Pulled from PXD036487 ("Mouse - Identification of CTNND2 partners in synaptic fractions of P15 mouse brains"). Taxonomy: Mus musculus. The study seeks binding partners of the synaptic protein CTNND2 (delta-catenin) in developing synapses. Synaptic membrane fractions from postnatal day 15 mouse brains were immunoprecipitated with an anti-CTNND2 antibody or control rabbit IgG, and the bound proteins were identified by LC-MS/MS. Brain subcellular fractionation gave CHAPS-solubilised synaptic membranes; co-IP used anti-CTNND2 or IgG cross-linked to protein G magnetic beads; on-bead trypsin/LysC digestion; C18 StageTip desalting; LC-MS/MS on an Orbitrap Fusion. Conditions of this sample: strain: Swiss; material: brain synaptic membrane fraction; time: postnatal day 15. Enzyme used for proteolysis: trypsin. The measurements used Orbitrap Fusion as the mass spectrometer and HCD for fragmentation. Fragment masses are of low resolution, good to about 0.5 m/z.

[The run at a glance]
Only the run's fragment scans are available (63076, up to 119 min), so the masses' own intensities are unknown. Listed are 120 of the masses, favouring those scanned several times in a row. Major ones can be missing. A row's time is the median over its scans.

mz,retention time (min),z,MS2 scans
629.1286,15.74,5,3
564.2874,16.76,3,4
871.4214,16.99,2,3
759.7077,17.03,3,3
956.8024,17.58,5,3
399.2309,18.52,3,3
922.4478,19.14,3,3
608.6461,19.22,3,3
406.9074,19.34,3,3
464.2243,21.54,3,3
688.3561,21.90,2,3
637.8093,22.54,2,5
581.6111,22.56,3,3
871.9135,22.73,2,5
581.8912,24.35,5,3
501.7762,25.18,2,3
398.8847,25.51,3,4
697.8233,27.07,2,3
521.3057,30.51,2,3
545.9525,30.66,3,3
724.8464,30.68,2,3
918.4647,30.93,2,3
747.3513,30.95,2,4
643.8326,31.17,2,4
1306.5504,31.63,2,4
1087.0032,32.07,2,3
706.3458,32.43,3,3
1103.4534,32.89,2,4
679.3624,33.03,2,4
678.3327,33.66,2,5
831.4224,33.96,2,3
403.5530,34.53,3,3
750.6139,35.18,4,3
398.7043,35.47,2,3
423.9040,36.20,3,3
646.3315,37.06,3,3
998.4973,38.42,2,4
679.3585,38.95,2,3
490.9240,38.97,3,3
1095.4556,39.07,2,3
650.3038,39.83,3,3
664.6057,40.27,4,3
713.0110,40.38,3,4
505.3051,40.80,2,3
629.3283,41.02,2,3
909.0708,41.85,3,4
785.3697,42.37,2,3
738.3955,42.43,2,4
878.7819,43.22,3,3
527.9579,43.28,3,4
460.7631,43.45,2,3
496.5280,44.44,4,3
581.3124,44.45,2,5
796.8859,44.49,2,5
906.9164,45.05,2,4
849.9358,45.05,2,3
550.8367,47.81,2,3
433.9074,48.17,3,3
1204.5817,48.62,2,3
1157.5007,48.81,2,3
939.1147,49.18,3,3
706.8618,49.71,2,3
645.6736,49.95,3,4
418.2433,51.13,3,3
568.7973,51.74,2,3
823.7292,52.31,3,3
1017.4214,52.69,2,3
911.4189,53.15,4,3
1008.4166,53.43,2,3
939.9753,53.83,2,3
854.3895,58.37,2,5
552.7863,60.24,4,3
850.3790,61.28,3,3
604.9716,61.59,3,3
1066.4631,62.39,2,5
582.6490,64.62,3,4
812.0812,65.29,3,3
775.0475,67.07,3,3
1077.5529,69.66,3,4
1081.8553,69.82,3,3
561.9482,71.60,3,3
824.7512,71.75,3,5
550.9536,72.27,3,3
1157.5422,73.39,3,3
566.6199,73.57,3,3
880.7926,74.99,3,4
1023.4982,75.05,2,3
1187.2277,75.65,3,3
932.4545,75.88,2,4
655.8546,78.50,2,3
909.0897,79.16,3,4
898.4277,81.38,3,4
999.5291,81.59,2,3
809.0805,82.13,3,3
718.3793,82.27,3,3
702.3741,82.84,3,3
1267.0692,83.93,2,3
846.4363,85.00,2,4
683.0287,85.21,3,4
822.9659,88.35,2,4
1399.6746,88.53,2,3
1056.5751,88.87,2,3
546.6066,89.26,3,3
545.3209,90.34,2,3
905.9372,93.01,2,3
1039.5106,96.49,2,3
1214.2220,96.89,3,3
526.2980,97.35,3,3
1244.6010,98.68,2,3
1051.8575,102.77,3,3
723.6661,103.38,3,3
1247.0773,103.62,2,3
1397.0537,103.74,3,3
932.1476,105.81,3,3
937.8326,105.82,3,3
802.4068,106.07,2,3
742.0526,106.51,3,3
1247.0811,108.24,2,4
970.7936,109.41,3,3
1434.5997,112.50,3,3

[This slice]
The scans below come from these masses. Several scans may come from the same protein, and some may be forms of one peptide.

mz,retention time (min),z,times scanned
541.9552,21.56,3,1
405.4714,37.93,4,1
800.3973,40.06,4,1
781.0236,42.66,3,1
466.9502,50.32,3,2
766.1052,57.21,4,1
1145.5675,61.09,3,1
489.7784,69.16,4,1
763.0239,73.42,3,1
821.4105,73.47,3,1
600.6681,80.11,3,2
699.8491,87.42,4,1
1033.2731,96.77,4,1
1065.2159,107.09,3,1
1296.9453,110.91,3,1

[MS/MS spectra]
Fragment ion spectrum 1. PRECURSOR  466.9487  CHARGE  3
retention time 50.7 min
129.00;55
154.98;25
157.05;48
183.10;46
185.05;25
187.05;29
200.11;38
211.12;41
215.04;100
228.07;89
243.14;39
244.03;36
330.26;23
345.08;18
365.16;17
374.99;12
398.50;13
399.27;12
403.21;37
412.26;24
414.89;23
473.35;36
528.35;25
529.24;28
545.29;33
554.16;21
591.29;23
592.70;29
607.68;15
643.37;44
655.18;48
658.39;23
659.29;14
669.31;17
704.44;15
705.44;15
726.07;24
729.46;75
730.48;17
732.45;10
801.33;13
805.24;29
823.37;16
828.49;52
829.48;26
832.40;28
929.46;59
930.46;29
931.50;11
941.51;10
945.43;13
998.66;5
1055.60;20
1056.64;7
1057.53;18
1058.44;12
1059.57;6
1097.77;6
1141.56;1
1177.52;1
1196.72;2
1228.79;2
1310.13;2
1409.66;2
Fragment ions: y4 at 545.29, y5 +L at 658.39, y6 +A at 729.46, y6++ at 365.16, y7 +V at 828.49, y7++ at 414.89, y8 +L at 941.51, y9 +N at 1055.60, y10++ +E at 592.70, y11++ +T at 643.37, b2 +LT at 215.04, y1-H2O at 157.05, b5-NH3 at 554.16, a2 at 187.05, a11 at 1196.72, y9++ or y4-NH3 at 528.35, y6 13C at 730.48, y7 13C at 829.48, y9 13C at 1056.64
Ranked matches: {"LTENLVALKEIR": "99%"}
Protein: Cyclin-dependent kinase 17 (Cdk17, Q8K0D0) (or a close relative)

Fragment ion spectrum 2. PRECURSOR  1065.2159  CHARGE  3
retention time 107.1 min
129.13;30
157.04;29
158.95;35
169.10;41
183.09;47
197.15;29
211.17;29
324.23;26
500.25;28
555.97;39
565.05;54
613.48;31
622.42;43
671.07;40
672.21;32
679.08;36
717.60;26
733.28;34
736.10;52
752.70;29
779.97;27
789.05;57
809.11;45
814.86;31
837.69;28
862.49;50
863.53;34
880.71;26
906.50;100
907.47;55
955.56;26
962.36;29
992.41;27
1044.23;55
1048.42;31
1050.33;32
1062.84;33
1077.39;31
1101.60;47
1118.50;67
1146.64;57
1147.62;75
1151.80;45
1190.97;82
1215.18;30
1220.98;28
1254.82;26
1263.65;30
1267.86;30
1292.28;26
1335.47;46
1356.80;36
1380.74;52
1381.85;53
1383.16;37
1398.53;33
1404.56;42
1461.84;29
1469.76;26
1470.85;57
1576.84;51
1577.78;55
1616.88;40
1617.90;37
Fragment ions: y8 at 906.50, y12 at 1380.74, y14 +PV at 1576.84, y14++ at 789.05, y15++ +F at 862.49, b5 at 733.28, b10 at 1146.64, b11++ +P at 622.42, b12 +I at 1356.80, b12++ at 679.08, b13 +L at 1469.76, b14 +F at 1616.88, b14++ at 809.11, y13-H2O at 1461.84, y14-H2O++ at 779.97, a1 at 129.13, Imm-W at 158.95, y8 13C at 907.47, y12 13C at 1381.85, y14 13C at 1577.78, b14 13C at 1617.90
Ranked matches: {"RYVWQGPTSAPILFPVTEEDPILSSFSR as its M+1 isotope": "90%"}
Protein: Mediator of RNA polymerase II transcription subunit 13 (Med13, Q5SWW4)

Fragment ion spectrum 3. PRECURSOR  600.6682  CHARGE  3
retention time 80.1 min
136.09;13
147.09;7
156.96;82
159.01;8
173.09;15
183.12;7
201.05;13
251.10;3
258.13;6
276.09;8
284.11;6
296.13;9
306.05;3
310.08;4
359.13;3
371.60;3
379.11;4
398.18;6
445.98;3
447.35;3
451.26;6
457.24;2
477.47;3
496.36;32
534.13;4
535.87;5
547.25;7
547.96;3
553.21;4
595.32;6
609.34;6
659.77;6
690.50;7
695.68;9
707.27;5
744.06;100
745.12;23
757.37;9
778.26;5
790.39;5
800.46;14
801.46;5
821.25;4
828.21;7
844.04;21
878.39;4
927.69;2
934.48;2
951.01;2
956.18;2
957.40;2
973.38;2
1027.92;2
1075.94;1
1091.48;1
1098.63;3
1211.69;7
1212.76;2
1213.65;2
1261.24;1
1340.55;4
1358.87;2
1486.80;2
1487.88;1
Fragment ions: y1 +K at 147.09, y2 +E at 276.09, y5 +GYL at 609.34, y7 +PD at 821.25, y8 +I at 934.48, y11++ +DIR at 659.77, y12++ +A at 695.68, y13 +P at 1486.80, y13++ at 744.06, y13+++ at 496.36, y14++ +L at 800.46, y15++ +S at 844.04, b2 +LS at 201.05, y2-H2O at 258.13, y6-NH3 at 707.27, b2-H2O at 183.12, b3-H2O at 296.13, a2 at 173.09, Imm-Y at 136.09, y13 13C at 1487.88
Ranked matches: {"LSLPADIRIPDGYLEK": "99%"}
Protein: Cyclin-dependent kinase 17 (Cdk17, Q8K0D0)

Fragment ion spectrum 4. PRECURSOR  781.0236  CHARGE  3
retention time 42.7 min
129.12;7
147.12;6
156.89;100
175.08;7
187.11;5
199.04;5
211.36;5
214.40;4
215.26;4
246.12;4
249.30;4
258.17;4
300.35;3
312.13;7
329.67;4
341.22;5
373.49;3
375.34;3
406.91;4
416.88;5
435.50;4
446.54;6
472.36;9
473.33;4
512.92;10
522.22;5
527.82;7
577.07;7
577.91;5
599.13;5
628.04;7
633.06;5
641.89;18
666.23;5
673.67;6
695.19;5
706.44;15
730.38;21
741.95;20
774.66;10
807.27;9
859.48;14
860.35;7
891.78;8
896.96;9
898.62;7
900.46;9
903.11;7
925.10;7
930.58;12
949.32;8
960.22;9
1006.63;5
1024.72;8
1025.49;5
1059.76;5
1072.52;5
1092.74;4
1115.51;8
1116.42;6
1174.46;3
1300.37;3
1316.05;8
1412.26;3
Fragment ions: y1 +R at 175.08, y3 +SL at 375.34, y8 at 730.38, y9 +E at 859.48, y10 +A at 930.58, y11 +E at 1059.76, y19++ at 1024.72, b8++ at 512.92, b10++ +EE at 641.89, b11++ +E at 706.44, b12++ +A at 741.95, y1-H2O at 156.89, y9 13C at 860.35
Ranked matches: {"HRLEDEEDEEEAEGGGLASLR": "99%"}
Protein: Probable G-protein coupled receptor 162 (Gpr162, Q3UN16)

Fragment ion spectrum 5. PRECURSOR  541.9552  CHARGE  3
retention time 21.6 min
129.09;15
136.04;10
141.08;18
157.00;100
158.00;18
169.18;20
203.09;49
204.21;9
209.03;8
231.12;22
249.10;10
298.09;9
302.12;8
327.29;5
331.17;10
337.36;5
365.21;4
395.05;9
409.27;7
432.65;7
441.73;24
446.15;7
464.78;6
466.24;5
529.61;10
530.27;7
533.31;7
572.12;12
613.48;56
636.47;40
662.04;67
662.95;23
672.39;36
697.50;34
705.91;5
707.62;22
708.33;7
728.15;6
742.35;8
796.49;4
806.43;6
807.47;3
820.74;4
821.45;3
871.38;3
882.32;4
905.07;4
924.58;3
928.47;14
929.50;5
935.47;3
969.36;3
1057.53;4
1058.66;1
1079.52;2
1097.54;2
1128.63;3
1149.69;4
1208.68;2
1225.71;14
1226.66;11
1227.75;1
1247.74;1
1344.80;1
Fragment ions: y4 at 446.15, y8 at 928.47, y8++ at 464.78, y9 +E at 1057.53, y9++ at 529.61, y10 +A at 1128.63, y11 +P at 1225.71, y11++ at 613.48, y12++ +P at 662.04, y12+++ at 441.73, y13++ +A at 697.50, b2 +MV at 231.12, b3 +A at 302.12, y1-H2O at 129.09, y3-H2O at 331.17, y11-NH3 at 1208.68, a2 at 203.09, y8 13C at 929.50, y9 13C at 1058.66, y11 13C at 1226.66
Ranked matches: {"MVAPPAEPTRQPTTK": "99%"}
Protein: LIM domain-binding protein 2 (Ldb2, O55203)

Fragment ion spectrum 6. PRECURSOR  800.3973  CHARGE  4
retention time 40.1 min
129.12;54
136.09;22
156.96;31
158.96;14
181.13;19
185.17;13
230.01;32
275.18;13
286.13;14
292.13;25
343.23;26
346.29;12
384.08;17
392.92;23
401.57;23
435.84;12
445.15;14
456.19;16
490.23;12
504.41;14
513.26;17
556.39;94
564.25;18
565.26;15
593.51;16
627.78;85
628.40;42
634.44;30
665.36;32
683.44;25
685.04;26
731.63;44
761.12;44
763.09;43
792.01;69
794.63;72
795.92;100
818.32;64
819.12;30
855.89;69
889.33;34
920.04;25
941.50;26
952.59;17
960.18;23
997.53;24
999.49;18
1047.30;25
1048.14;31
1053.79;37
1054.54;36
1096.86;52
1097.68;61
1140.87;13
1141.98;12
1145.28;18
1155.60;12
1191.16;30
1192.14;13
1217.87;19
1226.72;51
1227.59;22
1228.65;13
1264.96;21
Fragment ions: y5 at 564.25, y6 +T at 665.36, y8 +SH at 889.33, y8++ at 445.15, y17++ at 941.50, y17+++ at 628.40, y20++ +PVD at 1096.86, y20+++ at 731.63, y21++ +S at 1140.87, y21+++ at 761.12, y22++ +T at 1191.16, y22+++ at 794.63, y23++ +A at 1226.72, y24+++ +I at 855.89, b2 +YK at 292.13, b5 +DNI at 634.44, b21++ at 1155.60, y1-H2O at 156.96, y2-NH3 at 286.13, b2-NH3 at 275.18, b7 or y23+++ at 818.32, p-H2O++++ at 795.92, Imm-Y at 136.09
Ranked matches: {"YKDNIIATSPVDSNHQQATLLSHTSSSQR": "90%"}
Protein: Astrotactin-1 (Astn1, Q61137)

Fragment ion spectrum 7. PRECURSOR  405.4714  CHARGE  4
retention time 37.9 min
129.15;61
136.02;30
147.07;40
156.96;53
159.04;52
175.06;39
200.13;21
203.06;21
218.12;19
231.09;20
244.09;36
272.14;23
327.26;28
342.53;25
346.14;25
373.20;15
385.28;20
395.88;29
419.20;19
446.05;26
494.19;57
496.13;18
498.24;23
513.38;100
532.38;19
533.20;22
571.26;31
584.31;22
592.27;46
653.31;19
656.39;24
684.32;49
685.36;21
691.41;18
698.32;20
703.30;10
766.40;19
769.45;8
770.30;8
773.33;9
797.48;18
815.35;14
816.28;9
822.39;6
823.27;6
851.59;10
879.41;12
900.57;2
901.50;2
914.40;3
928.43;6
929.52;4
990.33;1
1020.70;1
Fragment ions: y1 +K at 147.07, y2 +A at 218.12, y4++ +DK at 231.09, y5 +M at 592.27, y6 +V at 691.41, y7 +M at 822.39, b4 at 498.24, b6 +EG at 684.32, b7 +L at 797.48, b8 +M at 928.43, y1-H2O at 129.15, y2-H2O at 200.13, y3 or y6++ at 346.14, b10-H2O++ or b10-NH3++ at 571.26, b6 13C at 685.36, b8 13C at 929.52
Ranked matches: {"LIRDEGLMVMDKAK": "99%"}
Protein: Aspartyl/asparaginyl beta-hydroxylase (Asph, Q8BSY0)

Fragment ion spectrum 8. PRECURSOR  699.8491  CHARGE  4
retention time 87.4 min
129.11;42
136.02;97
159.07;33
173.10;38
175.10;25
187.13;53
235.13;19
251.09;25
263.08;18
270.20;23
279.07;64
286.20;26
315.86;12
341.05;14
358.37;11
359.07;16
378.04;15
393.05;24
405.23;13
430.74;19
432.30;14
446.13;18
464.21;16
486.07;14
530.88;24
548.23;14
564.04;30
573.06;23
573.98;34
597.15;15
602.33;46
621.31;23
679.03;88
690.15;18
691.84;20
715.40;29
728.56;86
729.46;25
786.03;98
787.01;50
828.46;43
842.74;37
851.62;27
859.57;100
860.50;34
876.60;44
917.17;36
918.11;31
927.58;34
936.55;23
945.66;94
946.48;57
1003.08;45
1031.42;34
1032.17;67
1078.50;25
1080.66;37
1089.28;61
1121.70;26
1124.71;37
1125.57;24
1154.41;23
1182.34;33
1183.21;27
Fragment ions: y1 +R at 175.10, y3 +KE at 432.30, y5 +GL at 602.33, y6 +L at 715.40, y6++ at 358.37, y7 +L at 828.46, y8 +V at 927.58, y8++ at 464.21, y10++ +AK at 564.04, y11++ +D at 621.31, y12++ +D at 679.03, y13++ +V at 728.56, y13+++ at 486.07, y14++ +D at 786.03, y15++ +F at 859.57, y16++ +D at 917.17, y17++ +G at 945.66, y18++ +D at 1003.08, y19++ +G at 1031.42, y20++ +D at 1089.28, y21++ +A at 1124.71, y22++ +D at 1182.34, y23+++ +Y at 842.74, b3 +LGV at 270.20, b5 +YD at 548.23, b11 at 1078.50, y2-H2O at 286.20, y17-H2O++ at 936.55, a4 at 405.23, Imm-Y at 136.02
Ranked matches: {"LGVYDADGDGDFDVDDAKVLLGLKER as its M+1 isotope": "99%"}
Protein: Aspartyl/asparaginyl beta-hydroxylase (Asph, Q8BSY0)

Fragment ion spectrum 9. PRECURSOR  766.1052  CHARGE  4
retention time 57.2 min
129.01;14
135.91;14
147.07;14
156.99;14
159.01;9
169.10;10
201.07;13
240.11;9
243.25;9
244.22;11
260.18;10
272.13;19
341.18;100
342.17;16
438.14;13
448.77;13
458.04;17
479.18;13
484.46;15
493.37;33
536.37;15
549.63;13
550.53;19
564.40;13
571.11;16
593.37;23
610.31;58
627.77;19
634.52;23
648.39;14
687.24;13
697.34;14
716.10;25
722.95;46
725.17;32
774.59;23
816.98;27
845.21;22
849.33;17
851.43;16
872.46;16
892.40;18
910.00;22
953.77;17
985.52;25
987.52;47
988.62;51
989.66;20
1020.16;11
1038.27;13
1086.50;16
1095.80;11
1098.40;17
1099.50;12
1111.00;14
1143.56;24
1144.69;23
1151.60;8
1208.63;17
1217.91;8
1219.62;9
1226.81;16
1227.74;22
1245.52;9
Fragment ions: y1 +K at 147.07, y2 +P at 244.22, y3 +P at 341.18, y6 +PAT at 610.31, y7 +D at 725.17, y8 +F at 872.46, y9 +D at 987.52, y10 +V at 1086.50, y11 +G at 1143.56, b4 at 438.14, b9 at 985.52, b9++ at 493.37, b10 +L at 1098.40, b14++ at 722.95, b16++ +MG at 816.98, b17++ +G at 845.21, b20++ +QTG at 988.62, b21++ +V at 1038.27, b22++ +D at 1095.80, b24++ +FD at 1226.81, y1-H2O at 129.01, b11++ or y6-NH3 at 593.37, Imm-Y at 135.91, b10 13C at 1099.50
Ranked matches: {"GSHRPDYTALSSGDMGGQTGVDFDPATPPK": "99%"}
Protein: Leucine zipper, putative tumor suppressor 1 (Lzts1, A0PJT4)

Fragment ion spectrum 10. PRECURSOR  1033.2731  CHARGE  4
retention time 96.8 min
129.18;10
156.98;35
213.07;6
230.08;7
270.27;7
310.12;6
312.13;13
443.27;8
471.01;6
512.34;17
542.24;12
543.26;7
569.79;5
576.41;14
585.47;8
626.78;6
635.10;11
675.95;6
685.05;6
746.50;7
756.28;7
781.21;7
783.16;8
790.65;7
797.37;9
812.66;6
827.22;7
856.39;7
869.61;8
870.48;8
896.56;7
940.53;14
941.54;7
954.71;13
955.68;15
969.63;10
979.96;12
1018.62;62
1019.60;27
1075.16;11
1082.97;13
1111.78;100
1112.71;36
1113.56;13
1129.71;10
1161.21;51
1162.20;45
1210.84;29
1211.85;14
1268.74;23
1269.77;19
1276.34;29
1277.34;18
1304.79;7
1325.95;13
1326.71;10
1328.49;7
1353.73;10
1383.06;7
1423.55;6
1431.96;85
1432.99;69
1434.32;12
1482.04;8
Fragment ions: y11++ at 675.95, y14++ +GGE at 797.37, y18++ at 1018.62, y19++ +E at 1082.97, y20++ +G at 1111.78, y21++ +V at 1161.21, y22++ +V at 1210.84, y23++ +M at 1276.34, y25++ +DV at 1383.06, y26++ +P at 1431.96, b2 +KT at 230.08, b8 at 756.28, b9 +L at 869.61, b10 +A at 940.53, b10++ at 471.01, b12++ +TQ at 585.47, b13 +V at 1268.74, b13++ at 635.10, b16++ +PDV at 790.65, y1-H2O at 156.98, b2-NH3 at 213.07, b3-NH3 at 310.12, y24++ or b27++ at 1325.95, b10 13C at 941.54, b13 13C at 1269.77
Ranked matches: {"KTPAASLSLATQVPDVMVVGEPTLMGGEFGDEDERLITR": "90%"}
Protein: LIM domain-binding protein 2 (Ldb2, O55203)

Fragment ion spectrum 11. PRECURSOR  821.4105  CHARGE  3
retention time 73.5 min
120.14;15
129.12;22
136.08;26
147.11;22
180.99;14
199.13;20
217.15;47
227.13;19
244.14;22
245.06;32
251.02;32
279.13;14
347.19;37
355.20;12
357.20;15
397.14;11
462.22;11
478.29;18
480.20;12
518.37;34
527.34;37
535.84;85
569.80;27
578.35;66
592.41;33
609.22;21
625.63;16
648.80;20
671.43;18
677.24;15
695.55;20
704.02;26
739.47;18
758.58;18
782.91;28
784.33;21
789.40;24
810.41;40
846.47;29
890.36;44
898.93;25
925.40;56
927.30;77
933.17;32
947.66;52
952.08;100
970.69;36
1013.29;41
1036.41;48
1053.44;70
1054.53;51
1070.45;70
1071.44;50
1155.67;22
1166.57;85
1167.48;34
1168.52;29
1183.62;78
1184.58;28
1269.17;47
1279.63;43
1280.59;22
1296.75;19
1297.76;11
Fragment ions: y1 +K at 147.11, y3 +SL at 347.19, y4 +M at 478.29, y5 +M at 609.22, y7 +SN at 810.41, y8 +D at 925.40, y9 +Q at 1053.44, y10 +L at 1166.57, y11 +I at 1279.63, y14++ +QGI at 789.40, b6++ at 279.13, b8 +NI at 784.33, b11 +TQG at 1070.45, b11++ at 535.84, b12 +I at 1183.62, b12++ at 592.41, b13 +I at 1296.75, b13++ at 648.80, b18++ at 927.30, y1-H2O at 129.12, b3-H2O at 244.14, Imm-F at 120.14, y9 13C at 1054.53, b11 13C at 1071.44, y10 13C at 1167.48, b12 13C at 1184.58, y11 13C at 1280.59, b13 13C at 1297.76
Ranked matches: {"FGGSAHNITQGIILQDSNMMSLK": "99%"}
Protein: Leucine zipper, putative tumor suppressor 1 (Lzts1, A0PJT4)

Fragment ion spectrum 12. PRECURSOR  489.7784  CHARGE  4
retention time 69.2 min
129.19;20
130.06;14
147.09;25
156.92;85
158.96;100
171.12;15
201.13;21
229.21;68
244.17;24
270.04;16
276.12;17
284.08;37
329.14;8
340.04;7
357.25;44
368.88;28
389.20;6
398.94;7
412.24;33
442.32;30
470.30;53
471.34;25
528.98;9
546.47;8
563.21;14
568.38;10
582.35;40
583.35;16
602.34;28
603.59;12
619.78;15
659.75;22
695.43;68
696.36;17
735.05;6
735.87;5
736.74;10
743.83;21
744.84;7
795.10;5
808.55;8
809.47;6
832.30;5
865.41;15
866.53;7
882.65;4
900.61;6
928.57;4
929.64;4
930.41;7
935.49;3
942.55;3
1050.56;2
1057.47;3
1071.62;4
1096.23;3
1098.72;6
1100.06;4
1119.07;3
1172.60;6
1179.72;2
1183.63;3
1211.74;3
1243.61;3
Compared with scan 3, the neutral mass is about 156.10 Da heavier. The peaks in common include that scan's y1, y2, y11++, y12++ and y13++. Moved by the same mass: that scan's b2 to 357.25 (b3 here).
Fragment ions: y1 +K at 147.09, y2 +E at 276.12, y3 +L at 389.20, y10++ at 602.34, y11++ +D at 659.75, y12++ +A at 695.43, y13++ +P at 743.83, y15+++ +SL at 563.21, y16++ +L at 900.61, b2 +RL at 270.04, b3 +S at 357.25, b4 +L at 470.30, b5++ +P at 284.08, b8 +ADI at 866.53, b10++ +RI at 568.38, y13-H2O++ at 735.05, a3 at 329.14, a4 at 442.32
Ranked matches: {"RLSLPADIRIPDGYLEK": "99%"}
Protein: Cyclin-dependent kinase 17 (Cdk17, Q8K0D0)

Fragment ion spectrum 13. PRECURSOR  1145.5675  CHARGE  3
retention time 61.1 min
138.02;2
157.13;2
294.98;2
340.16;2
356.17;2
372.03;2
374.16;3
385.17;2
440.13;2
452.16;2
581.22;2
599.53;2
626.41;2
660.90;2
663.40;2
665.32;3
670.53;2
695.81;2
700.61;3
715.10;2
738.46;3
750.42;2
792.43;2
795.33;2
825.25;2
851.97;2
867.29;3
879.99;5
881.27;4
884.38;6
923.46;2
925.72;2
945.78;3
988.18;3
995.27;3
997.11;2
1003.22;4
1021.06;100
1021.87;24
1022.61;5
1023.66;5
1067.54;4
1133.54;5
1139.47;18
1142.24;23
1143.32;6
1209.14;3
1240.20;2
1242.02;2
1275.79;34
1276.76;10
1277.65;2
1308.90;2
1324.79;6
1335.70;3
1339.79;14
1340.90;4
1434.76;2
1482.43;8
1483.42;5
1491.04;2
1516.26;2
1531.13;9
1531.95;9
Fragment ions: y19++ at 879.99, y25++ at 1142.24, y28++ +PGI at 1275.79, y30++ +GA at 1339.79, y33++ +PGM at 1482.43, y34++ +P at 1531.13, y34+++ at 1021.06, b4 at 374.16, b10 at 884.38, b24++ at 988.18, y3-NH3 at 385.17, y6-H2O at 626.41, b8-H2O at 738.46, b9-H2O at 795.33, p-H2O+++ at 1139.47
Ranked matches: {"QSGTPPGMGAPGIPGASIVGGAGGREPSTTSGGGQLNR as its M+1 isotope": "60%"}
Protein: RAB11-binding protein RELCH (Relch, Q148V7), if the peptide is right

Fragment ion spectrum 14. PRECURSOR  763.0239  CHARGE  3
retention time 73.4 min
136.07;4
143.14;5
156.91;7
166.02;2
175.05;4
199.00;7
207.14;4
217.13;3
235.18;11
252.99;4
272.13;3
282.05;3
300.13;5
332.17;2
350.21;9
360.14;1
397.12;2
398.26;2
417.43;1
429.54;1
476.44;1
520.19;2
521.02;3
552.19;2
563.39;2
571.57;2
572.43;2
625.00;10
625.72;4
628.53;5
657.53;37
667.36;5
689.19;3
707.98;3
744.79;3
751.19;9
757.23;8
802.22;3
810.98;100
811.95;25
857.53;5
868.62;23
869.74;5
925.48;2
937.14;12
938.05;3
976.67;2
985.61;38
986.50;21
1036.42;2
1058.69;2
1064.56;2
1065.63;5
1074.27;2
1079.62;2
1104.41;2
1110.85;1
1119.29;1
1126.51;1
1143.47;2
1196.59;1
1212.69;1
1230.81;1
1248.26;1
Fragment ions: y1 +R at 175.05, y2++ +R at 166.02, y11++ at 689.19, y13++ +PF at 810.98, y14++ +D at 868.62, y15++ +H at 937.14, y16++ +P at 985.61, y16+++ at 657.53, b2 +[+42.0106]-SS at 217.13, b6 at 667.36, b11++ at 625.00, y7-NH3 at 925.48, b2-H2O at 199.00, b3-H2O at 300.13, p-H2O+++ at 757.23, Imm-Y at 136.07
Ranked matches: {"[+42.0106]-SSTPHDPFYSSPFGPFYRR": "99%"}
Protein: LIM domain-binding protein 2 (Ldb2, O55203)

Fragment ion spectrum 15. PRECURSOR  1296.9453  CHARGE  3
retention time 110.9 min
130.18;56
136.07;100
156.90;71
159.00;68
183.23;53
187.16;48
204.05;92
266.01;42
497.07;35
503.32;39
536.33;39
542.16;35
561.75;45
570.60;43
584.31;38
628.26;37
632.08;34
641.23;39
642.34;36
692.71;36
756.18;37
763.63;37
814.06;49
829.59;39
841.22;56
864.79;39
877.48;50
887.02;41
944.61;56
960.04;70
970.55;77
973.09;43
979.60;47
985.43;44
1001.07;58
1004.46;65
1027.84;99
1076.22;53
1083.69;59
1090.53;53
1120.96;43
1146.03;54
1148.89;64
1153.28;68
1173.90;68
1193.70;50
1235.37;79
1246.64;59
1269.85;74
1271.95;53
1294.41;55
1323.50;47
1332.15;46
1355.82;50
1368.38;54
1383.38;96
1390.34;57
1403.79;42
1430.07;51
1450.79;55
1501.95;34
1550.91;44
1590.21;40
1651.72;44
Fragment ions: nothing assigned
Ranked matches: unknown

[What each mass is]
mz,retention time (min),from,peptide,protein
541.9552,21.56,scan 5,MVAPPAEPTRQPTTK,Ldb2
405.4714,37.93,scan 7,LIRDEGLMVMDKAK,Asph
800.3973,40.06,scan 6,YKDNIIATSPVDSNHQQATLLSHTSSSQR,Astn1
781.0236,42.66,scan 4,HRLEDEEDEEEAEGGGLASLR,Gpr162
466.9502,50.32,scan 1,LTENLVALKEIR,Cdk17 (or a close relative)
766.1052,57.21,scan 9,GSHRPDYTALSSGDMGGQTGVDFDPATPPK,Lzts1
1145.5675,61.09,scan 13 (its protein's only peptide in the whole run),QSGTPPGMGAPGIPGASIVGGAGGREPSTTSGGGQLNR as its M+1 isotope (uncertain),"Relch, if the peptide is right (rests on one peptide)"
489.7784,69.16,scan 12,RLSLPADIRIPDGYLEK,Cdk17
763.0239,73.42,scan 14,[+42.0106]-SSTPHDPFYSSPFGPFYRR,Ldb2
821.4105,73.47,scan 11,FGGSAHNITQGIILQDSNMMSLK,Lzts1
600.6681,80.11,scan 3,LSLPADIRIPDGYLEK,Cdk17
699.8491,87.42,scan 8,LGVYDADGDGDFDVDDAKVLLGLKER as its M+1 isotope,Asph
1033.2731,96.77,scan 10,KTPAASLSLATQVPDVMVVGEPTLMGGEFGDEDERLITR,Ldb2
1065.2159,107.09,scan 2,RYVWQGPTSAPILFPVTEEDPILSSFSR as its M+1 isotope,Med13
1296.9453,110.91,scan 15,unlabelled,-

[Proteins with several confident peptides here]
- Scans 1, 3 and 12: 3 peptides of Cyclin-dependent kinase 17 (Cdk17, Q8K0D0). These scans cover residues 144-160 and 213-224 of its 523 residues. 1 of the peptides could also come from a close relative.
- Scans 5, 10 and 14: 3 peptides of LIM domain-binding protein 2 (Ldb2, O55203). These scans cover residues 2-20, 242-256 and 284-322 of its 373 residues.
- Scans 7 and 8: 2 peptides of Aspartyl/asparaginyl beta-hydroxylase (Asph, Q8BSY0). These scans cover residues 96-121 and 579-592 of its 741 residues.
- Scans 9 and 11: 2 peptides of Leucine zipper, putative tumor suppressor 1 (Lzts1, A0PJT4). These scans cover residues 76-105 and 206-228 of its 599 residues.